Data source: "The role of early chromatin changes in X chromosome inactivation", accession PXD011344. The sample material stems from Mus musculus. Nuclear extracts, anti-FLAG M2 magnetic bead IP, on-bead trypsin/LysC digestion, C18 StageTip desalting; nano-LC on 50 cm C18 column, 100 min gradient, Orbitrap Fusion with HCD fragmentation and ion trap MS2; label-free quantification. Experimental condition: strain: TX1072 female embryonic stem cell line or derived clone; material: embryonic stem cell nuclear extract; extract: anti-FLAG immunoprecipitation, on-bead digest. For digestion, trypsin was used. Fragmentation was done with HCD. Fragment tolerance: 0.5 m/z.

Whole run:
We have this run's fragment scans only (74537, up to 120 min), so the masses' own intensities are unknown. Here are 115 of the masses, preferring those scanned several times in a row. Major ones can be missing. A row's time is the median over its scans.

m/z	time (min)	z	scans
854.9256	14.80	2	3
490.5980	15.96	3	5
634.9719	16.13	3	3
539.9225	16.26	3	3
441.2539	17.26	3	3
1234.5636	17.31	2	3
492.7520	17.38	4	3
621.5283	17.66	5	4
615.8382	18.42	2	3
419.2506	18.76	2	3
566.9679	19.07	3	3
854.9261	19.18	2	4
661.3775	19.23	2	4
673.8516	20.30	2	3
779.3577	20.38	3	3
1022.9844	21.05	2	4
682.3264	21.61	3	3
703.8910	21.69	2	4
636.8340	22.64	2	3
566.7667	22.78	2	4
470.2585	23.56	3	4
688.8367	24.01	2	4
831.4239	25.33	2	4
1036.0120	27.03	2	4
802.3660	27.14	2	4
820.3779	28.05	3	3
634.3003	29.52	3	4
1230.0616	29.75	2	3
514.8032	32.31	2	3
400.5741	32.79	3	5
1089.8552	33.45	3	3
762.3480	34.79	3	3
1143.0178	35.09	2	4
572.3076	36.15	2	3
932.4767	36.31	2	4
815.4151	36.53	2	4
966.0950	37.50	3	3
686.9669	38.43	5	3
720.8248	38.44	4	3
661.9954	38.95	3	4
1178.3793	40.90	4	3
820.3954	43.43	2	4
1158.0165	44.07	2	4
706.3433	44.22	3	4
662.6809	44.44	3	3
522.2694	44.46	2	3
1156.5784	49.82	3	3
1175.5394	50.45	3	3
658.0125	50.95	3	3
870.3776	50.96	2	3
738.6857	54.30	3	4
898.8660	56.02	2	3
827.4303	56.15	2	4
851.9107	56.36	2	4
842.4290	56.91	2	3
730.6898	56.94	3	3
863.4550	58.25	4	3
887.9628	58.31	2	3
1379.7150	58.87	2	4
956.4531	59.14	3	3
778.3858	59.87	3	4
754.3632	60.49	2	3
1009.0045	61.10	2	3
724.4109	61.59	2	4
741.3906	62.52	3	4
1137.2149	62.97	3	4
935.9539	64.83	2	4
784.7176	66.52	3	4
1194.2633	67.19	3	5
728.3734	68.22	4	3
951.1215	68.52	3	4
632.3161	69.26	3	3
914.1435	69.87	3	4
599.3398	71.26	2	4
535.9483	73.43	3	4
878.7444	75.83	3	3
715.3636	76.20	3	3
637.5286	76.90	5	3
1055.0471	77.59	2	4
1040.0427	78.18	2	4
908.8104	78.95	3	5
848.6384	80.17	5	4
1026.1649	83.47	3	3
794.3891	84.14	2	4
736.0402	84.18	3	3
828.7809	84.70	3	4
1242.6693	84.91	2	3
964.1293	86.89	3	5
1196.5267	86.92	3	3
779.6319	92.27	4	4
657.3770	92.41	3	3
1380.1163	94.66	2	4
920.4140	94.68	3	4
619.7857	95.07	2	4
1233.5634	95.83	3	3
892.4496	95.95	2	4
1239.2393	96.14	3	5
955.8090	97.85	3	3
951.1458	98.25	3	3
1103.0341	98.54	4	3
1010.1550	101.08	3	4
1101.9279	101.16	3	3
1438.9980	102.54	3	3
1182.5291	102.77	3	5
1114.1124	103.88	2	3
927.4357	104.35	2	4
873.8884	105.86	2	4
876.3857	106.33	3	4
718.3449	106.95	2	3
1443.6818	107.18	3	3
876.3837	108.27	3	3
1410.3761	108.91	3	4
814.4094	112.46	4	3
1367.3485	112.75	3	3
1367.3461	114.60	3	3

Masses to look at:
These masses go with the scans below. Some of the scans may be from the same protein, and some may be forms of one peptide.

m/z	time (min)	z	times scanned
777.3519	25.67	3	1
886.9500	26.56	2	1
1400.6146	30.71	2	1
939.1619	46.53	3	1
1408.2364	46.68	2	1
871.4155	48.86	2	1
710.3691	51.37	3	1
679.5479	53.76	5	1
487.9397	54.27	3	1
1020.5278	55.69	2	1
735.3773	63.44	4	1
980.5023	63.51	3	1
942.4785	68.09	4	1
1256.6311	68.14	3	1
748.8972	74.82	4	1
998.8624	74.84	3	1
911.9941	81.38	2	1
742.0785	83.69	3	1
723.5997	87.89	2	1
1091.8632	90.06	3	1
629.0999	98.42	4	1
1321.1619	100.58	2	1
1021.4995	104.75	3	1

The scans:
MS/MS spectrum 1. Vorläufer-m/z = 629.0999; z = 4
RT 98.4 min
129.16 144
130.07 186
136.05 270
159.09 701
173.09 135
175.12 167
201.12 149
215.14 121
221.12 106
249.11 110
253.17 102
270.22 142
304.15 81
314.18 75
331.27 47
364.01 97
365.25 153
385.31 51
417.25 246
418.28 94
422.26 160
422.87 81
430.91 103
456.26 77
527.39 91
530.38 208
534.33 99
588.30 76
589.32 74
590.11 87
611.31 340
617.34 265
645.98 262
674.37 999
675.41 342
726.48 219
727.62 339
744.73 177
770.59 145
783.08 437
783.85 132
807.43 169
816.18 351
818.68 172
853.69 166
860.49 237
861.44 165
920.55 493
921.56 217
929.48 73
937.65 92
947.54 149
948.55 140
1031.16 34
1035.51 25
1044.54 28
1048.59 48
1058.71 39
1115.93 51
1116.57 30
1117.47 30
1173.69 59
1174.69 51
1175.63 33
What it could be: {"LRPEDPVLKELYLSWGSILER": "confident, 99%"}
From: Gem-associated protein 5 (Gemin5, Q8BX17)
Peaks accounted for: 136.05 = Y immonium, 159.09 = W immonium, 175.12 = y1, 249.11 = b4²⁺, 253.17 = b2-NH3, 270.22 = b2, 304.15 = y2, 417.25 = y3, 418.28 = y3 M+1, 430.91 = y7²⁺ or b11³⁺, 530.38 = y4, 611.31 = b5, 617.34 = y5, 645.98 = b11²⁺, 674.37 = y6, 675.41 = y6 M+1, 727.62 = b12²⁺, 807.43 = b7, 818.68 = b14-H2O²⁺, 860.49 = y7, 861.44 = y7 M+1, 920.55 = b8 or b15²⁺, 929.48 = y8-H2O, 947.54 = y8, 1048.59 = b9

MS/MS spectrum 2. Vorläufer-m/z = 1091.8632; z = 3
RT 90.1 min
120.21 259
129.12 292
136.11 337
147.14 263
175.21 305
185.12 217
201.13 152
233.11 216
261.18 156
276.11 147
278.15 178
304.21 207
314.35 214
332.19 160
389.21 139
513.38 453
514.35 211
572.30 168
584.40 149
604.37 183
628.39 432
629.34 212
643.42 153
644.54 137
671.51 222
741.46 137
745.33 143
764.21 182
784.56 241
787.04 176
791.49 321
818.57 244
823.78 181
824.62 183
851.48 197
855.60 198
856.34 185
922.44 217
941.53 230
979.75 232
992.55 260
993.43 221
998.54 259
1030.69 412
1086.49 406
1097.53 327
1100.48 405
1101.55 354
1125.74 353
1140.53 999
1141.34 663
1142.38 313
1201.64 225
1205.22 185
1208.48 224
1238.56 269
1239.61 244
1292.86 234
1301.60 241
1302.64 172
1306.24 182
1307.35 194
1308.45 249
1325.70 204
What it could be: {"YRDLDSTFCSLGASDDPSELSTQLSAPGVLK selected as M+1": "fairly confident, 90%"}
From: Ras-associating and dilute domain-containing protein (Radil, Q69Z89)
Peaks accounted for: 120.21 = F immonium, 129.12 = y1-H2O, 136.11 = Y immonium, 147.14 = y1, 332.19 = b5²⁺, 513.38 = y5, 514.35 = y5 M+1, 584.40 = y6, 671.51 = y7, 764.21 = y15²⁺, 784.56 = y8, 851.48 = b7, 922.44 = b17²⁺ or y18²⁺, 998.54 = b8, 1030.69 = b19²⁺, 1086.49 = y22²⁺, 1100.48 = y11, 1292.86 = b24-H2O²⁺, 1301.60 = b11 or b24²⁺

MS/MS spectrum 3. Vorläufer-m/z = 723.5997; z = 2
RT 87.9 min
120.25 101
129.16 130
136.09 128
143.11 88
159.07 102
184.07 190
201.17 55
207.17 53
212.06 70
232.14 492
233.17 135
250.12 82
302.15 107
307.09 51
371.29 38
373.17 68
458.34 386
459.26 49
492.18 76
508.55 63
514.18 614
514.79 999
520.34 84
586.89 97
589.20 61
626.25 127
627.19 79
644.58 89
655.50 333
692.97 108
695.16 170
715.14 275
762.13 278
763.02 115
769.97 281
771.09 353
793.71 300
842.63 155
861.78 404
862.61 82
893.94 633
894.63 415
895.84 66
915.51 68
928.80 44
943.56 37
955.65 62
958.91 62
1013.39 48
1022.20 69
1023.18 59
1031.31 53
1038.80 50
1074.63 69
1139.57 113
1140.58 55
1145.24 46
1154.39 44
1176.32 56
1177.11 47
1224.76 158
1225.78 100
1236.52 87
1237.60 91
What it could be: not identified

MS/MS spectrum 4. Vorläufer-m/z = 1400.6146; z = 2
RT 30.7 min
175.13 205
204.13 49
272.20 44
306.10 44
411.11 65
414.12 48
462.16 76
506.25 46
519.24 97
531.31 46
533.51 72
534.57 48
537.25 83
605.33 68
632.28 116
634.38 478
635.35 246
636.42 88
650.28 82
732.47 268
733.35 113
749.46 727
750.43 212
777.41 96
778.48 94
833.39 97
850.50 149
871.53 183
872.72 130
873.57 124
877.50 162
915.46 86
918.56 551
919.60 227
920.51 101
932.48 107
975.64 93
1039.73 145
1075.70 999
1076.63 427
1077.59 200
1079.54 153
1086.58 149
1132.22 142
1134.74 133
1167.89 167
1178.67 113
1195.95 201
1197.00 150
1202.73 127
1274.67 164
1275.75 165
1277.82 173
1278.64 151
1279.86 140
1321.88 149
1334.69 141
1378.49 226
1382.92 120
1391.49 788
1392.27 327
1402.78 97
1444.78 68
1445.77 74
What it could be: {"SQTDTEGNVTAESSSAGVSMEPSHYTK": "fairly confident, 90%"}
From: Neuron navigator 2 (Nav2, V9GXT3)
Peaks accounted for: 411.11 = y3, 414.12 = b4-H2O, 531.31 = y4-NH3, 533.51 = b5, 634.38 = a6, 732.47 = y6, 733.35 = y6 M+1, 833.39 = b8, 915.46 = b9-NH3, 932.48 = b9, 1079.54 = y9, 1086.58 = b11-H2O, 1134.74 = y22²⁺, 1178.67 = y10, 1391.49 = p-H2O²⁺

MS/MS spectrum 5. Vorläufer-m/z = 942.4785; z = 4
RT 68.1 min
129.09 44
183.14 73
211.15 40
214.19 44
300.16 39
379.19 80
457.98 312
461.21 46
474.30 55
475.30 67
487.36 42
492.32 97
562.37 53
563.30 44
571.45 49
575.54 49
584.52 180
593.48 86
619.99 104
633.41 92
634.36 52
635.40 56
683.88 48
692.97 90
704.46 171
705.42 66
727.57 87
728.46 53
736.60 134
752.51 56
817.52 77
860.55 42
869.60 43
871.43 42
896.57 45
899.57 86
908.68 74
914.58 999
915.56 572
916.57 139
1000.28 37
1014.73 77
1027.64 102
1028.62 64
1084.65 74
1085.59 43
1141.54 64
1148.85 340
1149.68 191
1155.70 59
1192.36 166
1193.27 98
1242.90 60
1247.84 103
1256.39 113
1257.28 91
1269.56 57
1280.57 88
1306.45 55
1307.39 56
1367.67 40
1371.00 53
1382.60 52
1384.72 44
What it could be: {"QIHLPYFGQTAQSPSDMKPDGNAQQLPIAATSVGAK": "confident, 99%"}
From: Apoptosis-stimulating of p53 protein 2 (Tp53bp2, Q8CG79)
Peaks accounted for: 129.09 = y1-H2O, 214.19 = a2, 379.19 = b3, 457.98 = y10²⁺, 461.21 = y5, 474.30 = b4-H2O, 475.30 = b4-NH3, 492.32 = b4, 562.37 = y6, 571.45 = b5-H2O, 584.52 = b10-H2O²⁺, 593.48 = b10²⁺, 619.99 = b11-H2O²⁺, 633.41 = y7, 692.97 = b12²⁺, 704.46 = y8, 705.42 = y8 M+1, 727.57 = b13-H2O²⁺, 736.60 = b13²⁺, 752.51 = b6, 817.52 = y9, 860.55 = y18-H2O²⁺, 869.60 = y18²⁺, 896.57 = y10-H2O, 899.57 = b7, 914.58 = y10, 915.56 = y10 M+1, 1027.64 = y11, 1028.62 = y11 M+1, 1084.65 = b9, 1085.59 = b9 M+1, 1148.85 = y23²⁺, 1155.70 = y12, 1192.36 = y24²⁺, 1256.39 = y25²⁺, 1367.67 = b12-NH3, 1384.72 = b12

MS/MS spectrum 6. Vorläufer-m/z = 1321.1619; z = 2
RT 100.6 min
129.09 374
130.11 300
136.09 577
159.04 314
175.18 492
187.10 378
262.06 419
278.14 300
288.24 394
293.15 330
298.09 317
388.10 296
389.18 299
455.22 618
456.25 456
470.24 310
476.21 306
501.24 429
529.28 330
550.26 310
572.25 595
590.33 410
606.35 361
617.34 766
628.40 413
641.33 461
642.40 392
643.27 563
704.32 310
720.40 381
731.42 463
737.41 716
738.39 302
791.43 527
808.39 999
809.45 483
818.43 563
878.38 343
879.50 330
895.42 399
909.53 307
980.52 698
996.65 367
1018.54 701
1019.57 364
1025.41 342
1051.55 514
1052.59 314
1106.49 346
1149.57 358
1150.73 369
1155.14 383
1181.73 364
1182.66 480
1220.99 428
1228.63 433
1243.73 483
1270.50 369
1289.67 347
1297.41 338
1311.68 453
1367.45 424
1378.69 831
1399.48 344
What it could be: {"FNFSQLASPTAVTQMSLSNPTMLR": "confident, 99%"}
From: Neuron navigator 2 (Nav2, V9GXT3)
Peaks accounted for: 175.18 = y1, 262.06 = b2, 288.24 = y2, 617.34 = y5, 731.42 = y6, 737.41 = b6, 738.39 = b6 M+1, 791.43 = b7-NH3, 808.39 = b7, 809.45 = b7 M+1, 818.43 = y7, 878.38 = b8-NH3, 895.42 = b8, 1018.54 = y9, 1019.57 = y9 M+1, 1149.57 = y10, 1378.69 = y12

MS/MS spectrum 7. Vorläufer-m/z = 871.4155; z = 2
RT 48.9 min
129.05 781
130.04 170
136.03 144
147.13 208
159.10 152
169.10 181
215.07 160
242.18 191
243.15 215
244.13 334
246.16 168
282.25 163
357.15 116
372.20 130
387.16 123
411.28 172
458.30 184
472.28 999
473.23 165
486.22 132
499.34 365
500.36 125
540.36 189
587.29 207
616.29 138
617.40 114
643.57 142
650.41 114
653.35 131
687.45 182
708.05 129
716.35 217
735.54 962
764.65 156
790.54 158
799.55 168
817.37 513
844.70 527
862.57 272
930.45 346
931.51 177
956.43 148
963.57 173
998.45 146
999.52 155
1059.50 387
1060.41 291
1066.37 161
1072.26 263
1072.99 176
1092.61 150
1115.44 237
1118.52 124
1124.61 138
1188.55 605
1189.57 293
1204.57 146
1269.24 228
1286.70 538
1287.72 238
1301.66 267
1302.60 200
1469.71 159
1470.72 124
What it could be: {"SGQPALEELTEDPEAR": "confident, 99%"}
From: Neuron navigator 2 (Nav2, V9GXT3)
Peaks accounted for: 246.16 = y2, 357.15 = y3-H2O, 472.28 = y4, 473.23 = y4 M+1, 587.29 = y5, 716.35 = y6, 735.54 = y13²⁺, 790.54 = y14-H2O²⁺, 799.55 = y14²⁺, 817.37 = y7, 862.57 = p-H2O²⁺, 930.45 = y8, 931.51 = y8 M+1, 1059.50 = y9, 1060.41 = y9 M+1, 1188.55 = y10, 1189.57 = y10 M+1, 1301.66 = y11, 1302.60 = y11 M+1, 1469.71 = y13, 1470.72 = y13 M+1

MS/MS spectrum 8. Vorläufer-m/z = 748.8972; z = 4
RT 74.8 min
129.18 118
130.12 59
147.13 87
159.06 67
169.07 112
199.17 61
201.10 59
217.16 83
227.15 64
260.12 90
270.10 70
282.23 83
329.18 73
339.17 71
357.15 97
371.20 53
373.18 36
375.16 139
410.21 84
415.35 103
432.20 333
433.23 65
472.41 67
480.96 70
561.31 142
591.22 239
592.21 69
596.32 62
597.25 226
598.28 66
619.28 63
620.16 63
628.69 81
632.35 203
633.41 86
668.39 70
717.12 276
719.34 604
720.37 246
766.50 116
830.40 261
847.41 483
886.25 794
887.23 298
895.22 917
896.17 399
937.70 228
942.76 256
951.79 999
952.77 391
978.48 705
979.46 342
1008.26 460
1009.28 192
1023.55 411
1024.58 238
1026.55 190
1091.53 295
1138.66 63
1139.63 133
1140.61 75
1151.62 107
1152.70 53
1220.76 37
What it could be: {"MPSRPELLVKPALPDGSLLMQSAEGPMK": "confident, 99%"}
From: Apoptosis-stimulating of p53 protein 2 (Tp53bp2, Q8CG79)
Peaks accounted for: 129.18 = y1-H2O, 147.13 = y1, 201.10 = a2, 260.12 = y2-H2O, 357.15 = y3-H2O, 375.16 = y3, 432.20 = y4, 433.23 = y4 M+1, 472.41 = b4, 561.31 = y5, 597.25 = b17³⁺, 632.35 = y6, 633.41 = y6 M+1, 717.12 = b13²⁺, 719.34 = y7, 720.37 = y7 M+1, 830.40 = y8-NH3, 847.41 = y8, 886.25 = b17-H2O²⁺, 895.22 = b17²⁺, 942.76 = b18-H2O²⁺, 951.79 = b18²⁺, 978.48 = y9, 979.46 = y9 M+1, 1008.26 = b19²⁺, 1023.55 = b9, 1024.58 = b9 M+1, 1091.53 = y10, 1151.62 = b10, 1152.70 = b10 M+1, 1220.76 = a11

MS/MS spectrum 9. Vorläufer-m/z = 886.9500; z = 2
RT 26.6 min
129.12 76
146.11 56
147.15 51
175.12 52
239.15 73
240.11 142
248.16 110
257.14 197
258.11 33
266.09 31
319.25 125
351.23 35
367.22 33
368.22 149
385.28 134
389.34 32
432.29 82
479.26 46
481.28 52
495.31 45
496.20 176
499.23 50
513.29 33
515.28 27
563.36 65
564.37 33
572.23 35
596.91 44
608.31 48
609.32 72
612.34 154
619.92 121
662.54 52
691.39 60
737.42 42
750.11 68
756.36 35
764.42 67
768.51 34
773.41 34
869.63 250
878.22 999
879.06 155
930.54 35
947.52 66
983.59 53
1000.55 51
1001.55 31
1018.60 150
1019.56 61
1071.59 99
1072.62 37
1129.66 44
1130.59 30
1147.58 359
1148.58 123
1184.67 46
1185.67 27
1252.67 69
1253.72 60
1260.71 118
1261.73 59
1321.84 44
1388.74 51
What it could be: {"QQQQIEAQQQMLATK": "confident, 99%"}
From: Apoptosis-stimulating of p53 protein 2 (Tp53bp2, Q8CG79)
Peaks accounted for: 129.12 = y1-H2O, 147.15 = y1, 239.15 = b2-H2O, 240.11 = b2-NH3, 248.16 = y2, 257.14 = b2, 319.25 = y3, 367.22 = b3-H2O, 368.22 = b3-NH3, 385.28 = b3, 432.29 = y4, 495.31 = b4-H2O, 496.20 = b4-NH3, 513.29 = b4, 563.36 = y5, 608.31 = b5-H2O, 609.32 = b5-NH3, 691.39 = y6, 737.42 = b6-H2O, 878.22 = p-H2O²⁺, 930.54 = y8-NH3, 947.52 = y8, 1000.55 = y9-H2O, 1018.60 = y9, 1019.56 = y9 M+1, 1129.66 = y10-H2O, 1147.58 = y10, 1148.58 = y10 M+1, 1260.71 = y11, 1261.73 = y11 M+1, 1388.74 = y12

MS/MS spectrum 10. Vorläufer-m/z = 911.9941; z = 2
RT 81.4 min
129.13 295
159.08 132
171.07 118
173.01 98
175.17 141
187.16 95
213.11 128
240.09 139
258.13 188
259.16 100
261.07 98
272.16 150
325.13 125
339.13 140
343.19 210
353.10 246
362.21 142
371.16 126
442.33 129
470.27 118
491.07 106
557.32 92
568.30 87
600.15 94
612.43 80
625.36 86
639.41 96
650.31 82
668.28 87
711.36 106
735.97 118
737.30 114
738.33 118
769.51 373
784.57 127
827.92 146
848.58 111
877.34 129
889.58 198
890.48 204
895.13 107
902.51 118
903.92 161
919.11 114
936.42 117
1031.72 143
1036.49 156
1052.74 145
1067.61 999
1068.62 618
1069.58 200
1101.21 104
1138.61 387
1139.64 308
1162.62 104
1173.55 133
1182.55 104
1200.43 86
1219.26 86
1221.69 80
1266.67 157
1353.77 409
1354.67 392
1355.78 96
What it could be: {"GLSLVSQAPGEALAWAPR": "confident, 99%"}
From: tRNA endonuclease ANKZF1 (Ankzf1, Q80UU1)
Peaks accounted for: 159.08 = W immonium, 171.07 = b2, 175.17 = y1, 240.09 = b3-H2O, 258.13 = b3, 272.16 = y2, 325.13 = y3-H2O, 343.19 = y3, 371.16 = b4, 442.33 = a5, 470.27 = b5, 557.32 = b6, 612.43 = b13²⁺, 668.28 = b7-NH3, 738.33 = b8-H2O, 784.57 = y7, 1067.61 = y10, 1068.62 = y10 M+1, 1138.61 = y11, 1139.64 = y11 M+1, 1266.67 = y12, 1353.77 = y13, 1354.67 = y13 M+1

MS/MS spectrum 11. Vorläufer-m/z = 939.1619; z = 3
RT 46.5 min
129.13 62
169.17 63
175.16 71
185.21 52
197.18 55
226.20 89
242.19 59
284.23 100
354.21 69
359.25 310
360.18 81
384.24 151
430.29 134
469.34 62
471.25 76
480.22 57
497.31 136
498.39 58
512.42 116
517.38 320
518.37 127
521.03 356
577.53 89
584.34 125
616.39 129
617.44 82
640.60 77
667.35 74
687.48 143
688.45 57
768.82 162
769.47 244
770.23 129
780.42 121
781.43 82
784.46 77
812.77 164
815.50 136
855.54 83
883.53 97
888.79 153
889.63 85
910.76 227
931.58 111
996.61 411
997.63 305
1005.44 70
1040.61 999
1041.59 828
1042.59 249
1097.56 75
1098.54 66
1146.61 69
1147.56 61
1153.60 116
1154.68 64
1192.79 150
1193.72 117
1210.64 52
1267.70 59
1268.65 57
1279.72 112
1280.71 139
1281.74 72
What it could be: {"AALQQKENLPVSPDGNLPQQAVSAPSR": "confident, 99%"}
From: Apoptosis-stimulating of p53 protein 2 (Tp53bp2, Q8CG79)
Peaks accounted for: 175.16 = y1, 359.25 = y3, 360.18 = y3 M+1, 384.24 = b4, 430.29 = y4, 512.42 = b5, 517.38 = y5, 518.37 = y5 M+1, 521.03 = y10²⁺, 577.53 = y11²⁺, 616.39 = y6, 687.48 = y7, 688.45 = y7 M+1, 768.82 = y15²⁺ or y22³⁺, 769.47 = b7, 812.77 = y16²⁺, 815.50 = y8, 855.54 = a8, 883.53 = b8, 888.79 = b17²⁺, 910.76 = y18²⁺, 996.61 = b9, 997.63 = b9 M+1, 1040.61 = y10, 1041.59 = y10 M+1, 1153.60 = y11, 1154.68 = y11 M+1, 1192.79 = b11, 1267.70 = y12, 1268.65 = y12 M+1, 1279.72 = b12, 1280.71 = y24²⁺

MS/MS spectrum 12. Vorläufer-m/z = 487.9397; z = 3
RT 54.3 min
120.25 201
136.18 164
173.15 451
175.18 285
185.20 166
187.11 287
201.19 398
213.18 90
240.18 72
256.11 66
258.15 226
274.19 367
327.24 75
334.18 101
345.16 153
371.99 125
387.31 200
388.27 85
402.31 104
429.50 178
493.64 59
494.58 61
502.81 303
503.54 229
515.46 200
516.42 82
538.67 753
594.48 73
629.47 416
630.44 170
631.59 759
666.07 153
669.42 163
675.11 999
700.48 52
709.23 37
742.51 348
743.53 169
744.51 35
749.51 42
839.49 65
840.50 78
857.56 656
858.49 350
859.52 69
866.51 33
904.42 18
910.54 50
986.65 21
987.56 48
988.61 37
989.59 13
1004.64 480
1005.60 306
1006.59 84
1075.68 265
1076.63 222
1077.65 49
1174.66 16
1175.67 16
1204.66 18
What it could be: {"LSGEAFDINKLVR": "confident, 99%"}
From: Gem-associated protein 5 (Gemin5, Q8BX17)
Peaks accounted for: 120.25 = F immonium, 173.15 = a2, 175.18 = y1, 201.19 = b2, 240.18 = b3-H2O, 258.15 = b3, 274.19 = y2, 371.99 = y6²⁺, 387.31 = y3, 402.31 = y10³⁺, 429.50 = y7²⁺, 502.81 = y8²⁺, 515.46 = y4, 516.42 = y4 M+1, 538.67 = y9²⁺ or b10²⁺, 629.47 = y5, 630.44 = y5 M+1, 631.59 = y11²⁺, 666.07 = y12-H2O²⁺, 675.11 = y12²⁺, 742.51 = y6, 743.53 = y6 M+1, 839.49 = y7-H2O, 840.50 = y7-NH3, 857.56 = y7, 858.49 = y7 M+1, 986.65 = y8-H2O, 987.56 = y8-NH3, 988.61 = y8-NH3 M+1, 1004.64 = y8, 1005.60 = y8 M+1, 1075.68 = y9 or b10, 1204.66 = y10

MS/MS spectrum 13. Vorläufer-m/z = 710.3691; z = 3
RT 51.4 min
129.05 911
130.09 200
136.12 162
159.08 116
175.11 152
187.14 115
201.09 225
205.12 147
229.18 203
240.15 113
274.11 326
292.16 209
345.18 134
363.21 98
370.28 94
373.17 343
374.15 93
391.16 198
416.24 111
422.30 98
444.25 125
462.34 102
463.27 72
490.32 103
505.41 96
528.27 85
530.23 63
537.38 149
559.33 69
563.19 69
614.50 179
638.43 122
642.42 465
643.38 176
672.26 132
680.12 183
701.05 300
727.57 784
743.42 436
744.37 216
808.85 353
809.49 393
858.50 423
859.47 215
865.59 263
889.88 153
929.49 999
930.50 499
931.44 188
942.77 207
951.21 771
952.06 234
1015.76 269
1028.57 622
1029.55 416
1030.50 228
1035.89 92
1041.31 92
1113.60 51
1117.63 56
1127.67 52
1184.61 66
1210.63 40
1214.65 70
What it could be: no peptide assigned

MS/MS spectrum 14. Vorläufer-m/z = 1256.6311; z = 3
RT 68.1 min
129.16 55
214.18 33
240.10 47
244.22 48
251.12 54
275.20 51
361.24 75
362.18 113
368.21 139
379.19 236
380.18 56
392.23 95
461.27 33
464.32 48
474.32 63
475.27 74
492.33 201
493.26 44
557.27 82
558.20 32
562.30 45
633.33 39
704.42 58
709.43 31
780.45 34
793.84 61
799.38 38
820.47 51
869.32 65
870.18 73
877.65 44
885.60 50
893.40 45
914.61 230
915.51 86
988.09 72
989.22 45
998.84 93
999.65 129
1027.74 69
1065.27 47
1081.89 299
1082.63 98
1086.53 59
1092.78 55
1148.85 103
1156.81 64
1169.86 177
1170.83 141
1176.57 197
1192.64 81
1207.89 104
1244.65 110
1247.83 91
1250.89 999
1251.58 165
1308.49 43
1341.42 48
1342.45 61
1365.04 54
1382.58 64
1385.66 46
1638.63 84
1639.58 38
What it could be: {"QIHLPYFGQTAQSPSDMKPDGNAQQ[Deamidated]LPIAATSVGAK": "doubtful, 35%", "QIHLPYFGQ[Deamidated]TAQSPSDMKPDGNAQQLPIAATSVGAK": "doubtful, 15%", "QIHLPYFGQTAQSPSDMKPDGN[Deamidated]AQQLPIAATSVGAK": "doubtful, 10%", "QIHLPYFGQTAQ[Deamidated]SPSDMKPDGNAQQLPIAATSVGAK": "doubtful, 10%", "another sequence or form": "doubtful, 30%"}
The peaks do not settle the modification site.
From: Apoptosis-stimulating of p53 protein 2 (Tp53bp2, Q8CG79), if the peptide is right
Peaks accounted for (first sequence): 129.16 = y1-H2O, 214.18 = a2, 275.20 = y3, 361.24 = b3-H2O, 362.18 = b3-NH3, 379.19 = b3, 380.18 = b3 M+1, 461.27 = y5, 464.32 = a4, 474.32 = b4-H2O, 475.27 = b4-NH3, 492.33 = b4, 493.26 = b4 M+1, 562.30 = y6, 633.33 = y7, 704.42 = y8, 870.18 = y18²⁺, 914.61 = y10, 915.51 = y10 M+1, 999.65 = y20²⁺, 1027.74 = y11, 1148.85 = y23²⁺, 1156.81 = y12, 1176.57 = y34³⁺, 1192.64 = y24²⁺, 1247.83 = y25-H2O²⁺, 1250.89 = p-H2O³⁺, 1638.63 = y32²⁺ or b15-NH3

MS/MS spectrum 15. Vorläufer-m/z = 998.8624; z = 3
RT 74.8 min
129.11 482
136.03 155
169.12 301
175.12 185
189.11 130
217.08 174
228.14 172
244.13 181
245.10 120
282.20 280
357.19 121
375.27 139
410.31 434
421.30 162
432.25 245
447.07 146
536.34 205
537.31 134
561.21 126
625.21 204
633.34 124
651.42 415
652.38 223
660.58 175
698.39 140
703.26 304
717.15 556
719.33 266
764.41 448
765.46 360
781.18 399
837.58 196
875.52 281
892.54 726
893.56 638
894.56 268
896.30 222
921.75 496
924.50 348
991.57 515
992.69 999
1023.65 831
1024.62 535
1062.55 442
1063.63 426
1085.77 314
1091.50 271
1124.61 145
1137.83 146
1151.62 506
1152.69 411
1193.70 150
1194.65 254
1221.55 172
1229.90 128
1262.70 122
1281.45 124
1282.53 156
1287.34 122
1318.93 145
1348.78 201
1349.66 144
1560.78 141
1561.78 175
What it could be: {"MPSRPELLVKPALPDGSLLMQSAEGPMK selected as M+2": "confident, 99%"}
From: Apoptosis-stimulating of p53 protein 2 (Tp53bp2, Q8CG79)
Peaks accounted for: 129.11 = y1-H2O, 357.19 = y3-H2O, 375.27 = y3, 432.25 = y4, 561.21 = y5, 625.21 = b11²⁺, 660.58 = b12²⁺, 698.39 = b6, 717.15 = b13²⁺, 719.33 = y7, 781.18 = y15²⁺, 837.58 = y16²⁺, 921.75 = y18²⁺, 924.50 = b8, 1023.65 = b9, 1024.62 = b9 M+1, 1091.50 = y10, 1137.83 = b21²⁺, 1151.62 = b10, 1152.69 = b10 M+1, 1281.45 = b24²⁺, 1348.78 = y13, 1349.66 = y13 M+1, 1560.78 = y15

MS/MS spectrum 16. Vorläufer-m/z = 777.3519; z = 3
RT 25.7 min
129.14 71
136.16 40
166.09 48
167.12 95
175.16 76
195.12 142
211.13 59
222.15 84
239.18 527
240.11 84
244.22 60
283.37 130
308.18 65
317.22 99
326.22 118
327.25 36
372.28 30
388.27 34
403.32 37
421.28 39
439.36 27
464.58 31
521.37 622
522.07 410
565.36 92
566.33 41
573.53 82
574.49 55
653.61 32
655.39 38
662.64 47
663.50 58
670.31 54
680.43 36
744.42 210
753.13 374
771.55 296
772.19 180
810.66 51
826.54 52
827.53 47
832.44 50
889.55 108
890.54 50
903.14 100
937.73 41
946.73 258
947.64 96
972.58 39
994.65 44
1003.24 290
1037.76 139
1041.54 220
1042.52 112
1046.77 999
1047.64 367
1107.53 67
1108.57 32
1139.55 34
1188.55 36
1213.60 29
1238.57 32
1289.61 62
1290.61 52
What it could be: {"THSLSNADGQYDPYTDSRFR": "confident, 99%"}
From: Neuron navigator 2 (Nav2, V9GXT3)
Peaks accounted for: 136.16 = Y immonium, 175.16 = y1, 211.13 = a2, 239.18 = b2, 283.37 = y4²⁺, 308.18 = b3-H2O, 326.22 = b3, 421.28 = b4-H2O, 439.36 = b4, 521.37 = y8²⁺, 565.36 = y4, 566.33 = y4 M+1, 680.43 = y5, 753.13 = y12²⁺, 771.55 = p-H2O³⁺, 810.66 = y13²⁺, 826.54 = b8, 903.14 = y15²⁺, 946.73 = y16²⁺, 1003.24 = y17²⁺, 1037.76 = y18-H2O²⁺, 1041.54 = y8, 1042.52 = y8 M+1, 1046.77 = y18²⁺, 1139.55 = y9-NH3, 1289.61 = b12, 1290.61 = b12 M+1

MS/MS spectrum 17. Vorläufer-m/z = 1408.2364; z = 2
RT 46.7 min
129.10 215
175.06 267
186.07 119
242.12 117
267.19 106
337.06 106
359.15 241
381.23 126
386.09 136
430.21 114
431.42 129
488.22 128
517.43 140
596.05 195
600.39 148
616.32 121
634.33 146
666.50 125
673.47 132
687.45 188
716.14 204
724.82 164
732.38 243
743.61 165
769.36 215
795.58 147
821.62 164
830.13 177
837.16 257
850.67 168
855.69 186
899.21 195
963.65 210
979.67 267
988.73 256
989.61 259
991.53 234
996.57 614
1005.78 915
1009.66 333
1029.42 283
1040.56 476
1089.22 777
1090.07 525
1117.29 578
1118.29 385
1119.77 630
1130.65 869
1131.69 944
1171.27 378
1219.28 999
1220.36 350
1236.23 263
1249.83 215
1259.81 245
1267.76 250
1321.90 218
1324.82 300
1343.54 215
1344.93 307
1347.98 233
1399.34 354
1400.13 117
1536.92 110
The same neutral mass as scan 11, in a different charge state and at about the same time. Shared peaks include scan 11's y1, y3, y4, y5, y6, y7, y10 and y12.
What it could be: {"AALQQKENLPVSPDGNLPQQAVSAPSR": "fairly confident, 90%"}
From: Apoptosis-stimulating of p53 protein 2 (Tp53bp2, Q8CG79)
Peaks accounted for: 175.06 = y1, 359.15 = y3, 430.21 = y4, 517.43 = y5, 616.32 = y6, 687.45 = y7, 769.36 = b7, 979.67 = b9-NH3, 996.57 = b9, 1040.56 = y10, 1267.76 = y12, 1324.82 = y13, 1399.34 = p-H2O²⁺, 1536.92 = y15

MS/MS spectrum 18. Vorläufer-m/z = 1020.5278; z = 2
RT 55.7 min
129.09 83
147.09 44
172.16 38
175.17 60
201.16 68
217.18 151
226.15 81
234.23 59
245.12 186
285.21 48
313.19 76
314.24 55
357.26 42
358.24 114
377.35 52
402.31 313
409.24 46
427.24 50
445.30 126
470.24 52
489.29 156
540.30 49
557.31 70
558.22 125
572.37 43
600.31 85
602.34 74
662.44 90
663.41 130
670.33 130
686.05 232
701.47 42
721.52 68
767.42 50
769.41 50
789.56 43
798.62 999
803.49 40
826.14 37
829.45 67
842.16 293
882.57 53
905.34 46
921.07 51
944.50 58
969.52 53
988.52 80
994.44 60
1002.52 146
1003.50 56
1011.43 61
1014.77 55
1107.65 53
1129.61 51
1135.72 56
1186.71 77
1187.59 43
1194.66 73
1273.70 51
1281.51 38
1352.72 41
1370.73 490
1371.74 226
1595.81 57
What it could be: {"MLLSPGAPSGGQDQVLSPASK": "confident, 99%"}
From: Apoptosis-stimulating of p53 protein 2 (Tp53bp2, Q8CG79)
Peaks accounted for: 129.09 = y1-H2O, 147.09 = y1, 217.18 = a2 or y2-NH3, 234.23 = y2, 245.12 = b2, 358.24 = b3, 402.31 = y4, 427.24 = b4-H2O, 445.30 = b4, 489.29 = y5, 602.34 = y6, 670.33 = b7, 686.05 = y14²⁺, 701.47 = y7, 721.52 = y15²⁺, 767.42 = b8, 798.62 = y17²⁺, 829.45 = y8, 842.16 = y18²⁺, 944.50 = y9, 1129.61 = y11, 1186.71 = y12, 1187.59 = y12 M+1, 1194.66 = b13-NH3, 1273.70 = y13, 1352.72 = y14-H2O, 1370.73 = y14, 1371.74 = y14 M+1, 1595.81 = y17

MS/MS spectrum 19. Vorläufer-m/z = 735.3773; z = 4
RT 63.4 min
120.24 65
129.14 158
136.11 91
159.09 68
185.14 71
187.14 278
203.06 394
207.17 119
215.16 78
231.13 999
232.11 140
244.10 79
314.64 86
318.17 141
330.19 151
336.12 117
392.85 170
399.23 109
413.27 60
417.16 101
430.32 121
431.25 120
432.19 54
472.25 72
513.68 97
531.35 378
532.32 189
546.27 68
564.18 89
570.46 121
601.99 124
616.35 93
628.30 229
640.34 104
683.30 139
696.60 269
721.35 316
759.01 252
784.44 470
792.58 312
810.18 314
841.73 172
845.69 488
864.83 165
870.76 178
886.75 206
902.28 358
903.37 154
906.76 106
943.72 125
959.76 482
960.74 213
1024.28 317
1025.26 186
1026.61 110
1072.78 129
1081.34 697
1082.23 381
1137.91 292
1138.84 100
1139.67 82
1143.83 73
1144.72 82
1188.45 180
What it could be: {"TEVSFTLNEDLANIHDIGGKPASVSAPR": "confident, 99%"}
From: General transcription factor IIF subunit 2 (Gtf2f2, Q8R0A0)
Peaks accounted for: 120.24 = F immonium, 203.06 = a2, 231.13 = b2, 330.19 = b3, 392.85 = y8²⁺, 399.23 = b4-H2O, 413.27 = y4-NH3, 417.16 = b4, 430.32 = y4, 546.27 = b5-H2O, 564.18 = b5, 570.46 = y12²⁺, 601.99 = y18³⁺, 616.35 = y6, 640.34 = y19³⁺, 683.30 = y20³⁺, 696.60 = y14²⁺, 721.35 = y21³⁺, 759.01 = y22³⁺, 784.44 = y8, 792.58 = y23³⁺, 810.18 = y16²⁺, 841.73 = y24³⁺, 845.69 = y17²⁺, 870.76 = y25³⁺, 902.28 = y18²⁺, 959.76 = y19²⁺, 1024.28 = y20²⁺, 1026.61 = y11, 1081.34 = y21²⁺, 1137.91 = y22²⁺, 1188.45 = y23²⁺

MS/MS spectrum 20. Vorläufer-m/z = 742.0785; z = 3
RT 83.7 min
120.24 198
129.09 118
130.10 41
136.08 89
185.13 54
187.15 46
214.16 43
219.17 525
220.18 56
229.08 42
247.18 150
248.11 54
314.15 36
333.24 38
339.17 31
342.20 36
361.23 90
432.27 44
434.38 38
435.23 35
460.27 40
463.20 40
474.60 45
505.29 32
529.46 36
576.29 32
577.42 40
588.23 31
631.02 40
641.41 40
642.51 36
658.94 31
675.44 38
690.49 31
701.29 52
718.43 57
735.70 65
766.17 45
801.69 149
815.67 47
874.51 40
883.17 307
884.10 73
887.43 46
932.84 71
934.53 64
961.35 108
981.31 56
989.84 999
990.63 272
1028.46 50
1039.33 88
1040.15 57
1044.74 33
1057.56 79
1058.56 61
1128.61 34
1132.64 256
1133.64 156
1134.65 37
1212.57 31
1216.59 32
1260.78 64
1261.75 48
What it could be: {"FVGGVYGGNIKPTPFLCLTLK": "confident, 99%"}
From: Pre-mRNA-splicing factor 38A (Prpf38a, Q4FK66)
Peaks accounted for: 120.24 = F immonium, 129.09 = y1-H2O, 136.08 = Y immonium, 219.17 = a2, 247.18 = b2, 333.24 = a4, 361.23 = y3 or b4, 432.27 = a5, 460.27 = b5, 577.42 = y5, 631.02 = y11²⁺, 690.49 = y6, 801.69 = y15²⁺, 883.17 = y16²⁺, 934.53 = y8, 961.35 = y18²⁺, 989.84 = y19²⁺, 1039.33 = y20²⁺, 1132.64 = y10, 1133.64 = y10 M+1, 1260.78 = y11, 1261.75 = y11 M+1

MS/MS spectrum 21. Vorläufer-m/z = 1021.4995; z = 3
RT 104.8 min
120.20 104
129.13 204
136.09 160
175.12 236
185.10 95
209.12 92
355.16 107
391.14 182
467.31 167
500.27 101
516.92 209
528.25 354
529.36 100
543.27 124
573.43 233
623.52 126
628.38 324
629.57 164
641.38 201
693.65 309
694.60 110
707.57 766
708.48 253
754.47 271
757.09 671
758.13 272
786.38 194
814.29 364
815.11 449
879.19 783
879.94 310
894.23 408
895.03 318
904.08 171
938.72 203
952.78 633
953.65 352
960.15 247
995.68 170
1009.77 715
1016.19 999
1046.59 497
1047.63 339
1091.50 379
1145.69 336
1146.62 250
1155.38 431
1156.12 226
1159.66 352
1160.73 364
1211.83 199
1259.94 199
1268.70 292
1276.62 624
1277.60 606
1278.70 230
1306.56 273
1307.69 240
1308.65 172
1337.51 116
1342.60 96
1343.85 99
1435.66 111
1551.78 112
What it could be: {"SQNRNGEFVLMHVDEFIYELLHSER": "confident, 99%"}
From: Pre-mRNA-splicing factor 38A (Prpf38a, Q4FK66)
Peaks accounted for: 120.20 = F immonium, 136.09 = Y immonium, 175.12 = y1, 391.14 = y3, 467.31 = b8²⁺, 516.92 = b9²⁺, 528.25 = y4, 529.36 = y4 M+1, 543.27 = b14³⁺, 573.43 = b10²⁺, 641.38 = y5, 707.57 = b12²⁺, 754.47 = y6, 757.09 = b13²⁺, 786.38 = b7, 814.29 = b14²⁺, 879.19 = b15²⁺, 894.23 = y14²⁺, 952.78 = b16²⁺, 1016.19 = y16²⁺, 1046.59 = y8, 1047.63 = y8 M+1, 1145.69 = b10, 1146.62 = b10 M+1, 1155.38 = b19²⁺, 1159.66 = y9, 1211.83 = b20²⁺, 1276.62 = b11, 1277.60 = b11 M+1, 1435.66 = y11 or b24-H2O²⁺

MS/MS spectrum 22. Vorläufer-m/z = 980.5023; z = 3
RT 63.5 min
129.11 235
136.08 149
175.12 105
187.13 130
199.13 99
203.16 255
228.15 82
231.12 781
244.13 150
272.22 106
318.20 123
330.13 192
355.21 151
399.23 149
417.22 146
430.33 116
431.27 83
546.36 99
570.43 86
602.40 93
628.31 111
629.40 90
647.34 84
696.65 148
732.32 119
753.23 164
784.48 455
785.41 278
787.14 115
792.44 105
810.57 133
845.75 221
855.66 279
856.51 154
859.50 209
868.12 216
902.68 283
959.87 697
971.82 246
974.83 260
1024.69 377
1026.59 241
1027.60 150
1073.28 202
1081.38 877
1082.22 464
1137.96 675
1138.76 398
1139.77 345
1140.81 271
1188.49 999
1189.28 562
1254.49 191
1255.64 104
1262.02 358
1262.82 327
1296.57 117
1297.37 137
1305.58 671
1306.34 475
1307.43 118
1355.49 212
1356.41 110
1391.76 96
Compared with scan 19, the neutral mass is about 1.00 Da heavier. Shared peaks include that scan's y16²⁺, y18²⁺, y18³⁺, y19²⁺, y20²⁺, y21²⁺, y22²⁺ and y23²⁺.
What it could be: {"TEVSFTLNEDLAN[Deamidated]IHDIGGKPASVSAPR": "leaning, 80%", "another sequence or form": "doubtful, 20%"}
From: General transcription factor IIF subunit 2 (Gtf2f2, Q8R0A0), if the peptide is right
Peaks accounted for: 175.12 = y1, 203.16 = a2, 231.12 = b2, 272.22 = y2, 330.13 = b3, 399.23 = b4-H2O, 417.22 = b4, 430.33 = y4, 546.36 = b5-H2O, 570.43 = y12²⁺, 602.40 = y18³⁺, 647.34 = b6-H2O, 696.65 = y14²⁺, 753.23 = y15²⁺, 784.48 = y8, 785.41 = y8 M+1, 810.57 = y16²⁺, 902.68 = y18²⁺, 959.87 = y19²⁺, 974.83 = p-H2O³⁺, 1024.69 = y20²⁺, 1026.59 = y11, 1027.60 = y11 M+1, 1081.38 = y21²⁺, 1137.96 = y22²⁺, 1188.49 = y23²⁺, 1254.49 = y13, 1262.02 = y24²⁺, 1305.58 = y25²⁺, 1355.49 = y26²⁺, 1391.76 = y14

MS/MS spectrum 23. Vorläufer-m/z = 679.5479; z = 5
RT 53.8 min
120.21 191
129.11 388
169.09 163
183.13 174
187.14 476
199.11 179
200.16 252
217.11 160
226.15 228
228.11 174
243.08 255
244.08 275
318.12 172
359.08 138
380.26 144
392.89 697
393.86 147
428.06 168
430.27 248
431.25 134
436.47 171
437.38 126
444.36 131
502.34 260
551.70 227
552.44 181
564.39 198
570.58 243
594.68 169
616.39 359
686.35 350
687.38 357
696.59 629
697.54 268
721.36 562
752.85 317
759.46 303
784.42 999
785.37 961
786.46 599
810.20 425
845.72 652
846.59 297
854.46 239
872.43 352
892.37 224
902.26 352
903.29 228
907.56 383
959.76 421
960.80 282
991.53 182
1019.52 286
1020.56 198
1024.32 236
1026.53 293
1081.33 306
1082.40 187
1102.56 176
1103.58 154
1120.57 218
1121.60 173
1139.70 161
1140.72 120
Against scan 19, this peptide measures about 455.22 Da heavier. Recurring here: scan 19's y14²⁺, y16²⁺, y17²⁺, y18²⁺, y19²⁺, y20²⁺, y21²⁺ and y21³⁺. Moved by the same mass: that scan's b2 to 686.35 (b6 here), b4 to 872.43 (b8 here), b5 to 1019.52 (b9 here).
What it could be: {"NQGRTEVSFTLNEDLANIHDIGGKPASVSAPR": "confident, 99%"}
From: General transcription factor IIF subunit 2 (Gtf2f2, Q8R0A0)
Peaks accounted for: 120.21 = F immonium, 226.15 = b2-NH3, 243.08 = b2, 392.89 = y8²⁺, 430.27 = y4, 570.58 = y12²⁺, 616.39 = y6, 686.35 = b6, 687.38 = y7, 696.59 = y14²⁺, 721.36 = y21³⁺, 784.42 = y8, 810.20 = y16²⁺, 845.72 = y17²⁺, 854.46 = b8-H2O, 872.43 = b8, 902.26 = y18²⁺, 959.76 = y19²⁺, 991.53 = a9, 1019.52 = b9, 1020.56 = b9 M+1, 1024.32 = y20²⁺, 1026.53 = y11, 1081.33 = y21²⁺, 1102.56 = b10-H2O, 1103.58 = b10-H2O M+1, 1120.57 = b10, 1139.70 = y12, 1140.72 = y12 M+1

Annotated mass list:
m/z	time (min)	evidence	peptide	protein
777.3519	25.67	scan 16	THSLSNADGQYDPYTDSRFR	Nav2
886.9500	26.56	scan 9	QQQQIEAQQQMLATK	Tp53bp2
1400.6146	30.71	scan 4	SQTDTEGNVTAESSSAGVSMEPSHYTK	Nav2
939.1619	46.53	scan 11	AALQQKENLPVSPDGNLPQQAVSAPSR	Tp53bp2
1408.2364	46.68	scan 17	AALQQKENLPVSPDGNLPQQAVSAPSR	Tp53bp2
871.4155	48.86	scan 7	SGQPALEELTEDPEAR	Nav2
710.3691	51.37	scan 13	not assigned	-
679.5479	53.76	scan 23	NQGRTEVSFTLNEDLANIHDIGGKPASVSAPR	Gtf2f2
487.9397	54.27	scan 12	LSGEAFDINKLVR	Gemin5
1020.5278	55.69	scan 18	MLLSPGAPSGGQDQVLSPASK	Tp53bp2
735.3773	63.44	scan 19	TEVSFTLNEDLANIHDIGGKPASVSAPR	Gtf2f2
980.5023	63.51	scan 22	TEVSFTLNEDLAN[Deamidated]IHDIGGKPASVSAPR (uncertain)	Gtf2f2, if the peptide is right
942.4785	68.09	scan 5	QIHLPYFGQTAQSPSDMKPDGNAQQLPIAATSVGAK	Tp53bp2
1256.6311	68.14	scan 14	QIHLPYFGQTAQSPSDMKPDGNAQQ[Deamidated]LPIAATSVGAK (only a guess)	Tp53bp2, if the peptide is right
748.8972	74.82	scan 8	MPSRPELLVKPALPDGSLLMQSAEGPMK	Tp53bp2
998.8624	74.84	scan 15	MPSRPELLVKPALPDGSLLMQSAEGPMK selected as M+2	Tp53bp2
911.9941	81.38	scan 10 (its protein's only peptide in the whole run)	GLSLVSQAPGEALAWAPR	Ankzf1 (rests on one peptide)
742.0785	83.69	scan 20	FVGGVYGGNIKPTPFLCLTLK	Prpf38a
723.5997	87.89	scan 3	not assigned	-
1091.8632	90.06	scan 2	YRDLDSTFCSLGASDDPSELSTQLSAPGVLK selected as M+1	Radil
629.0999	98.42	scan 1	LRPEDPVLKELYLSWGSILER	Gemin5
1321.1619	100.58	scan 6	FNFSQLASPTAVTQMSLSNPTMLR	Nav2
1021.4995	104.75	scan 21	SQNRNGEFVLMHVDEFIYELLHSER	Prpf38a

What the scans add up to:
- Scans 1 and 12: 2 peptides of Gem-associated protein 5 (Gemin5, Q8BX17). These scans cover residues 515-527 and 1014-1034 of its 1502 residues.
- Scans 4, 6, 7 and 16: 4 peptides of Neuron navigator 2 (Nav2, V9GXT3). These scans cover residues 624-666 and 1481-1524 of its 2371 residues.
- Scans 5, 8, 9, 11, 15, 17 and 18: 5 peptides of Apoptosis-stimulating of p53 protein 2 (Tp53bp2, Q8CG79). These scans cover residues 138-152, 317-343, 359-386, 507-542 and 552-572 of its 1128 residues. Scan 14 may belong here too.
- Scans 19 and 23: 2 peptides of General transcription factor IIF subunit 2 (Gtf2f2, Q8R0A0). These scans cover residues 48-79 of its 249 residues. Scan 22 may belong here too.
- Scans 20 and 21: 2 peptides of Pre-mRNA-splicing factor 38A (Prpf38a, Q4FK66). These scans cover residues 56-76 and 132-156 of its 312 residues.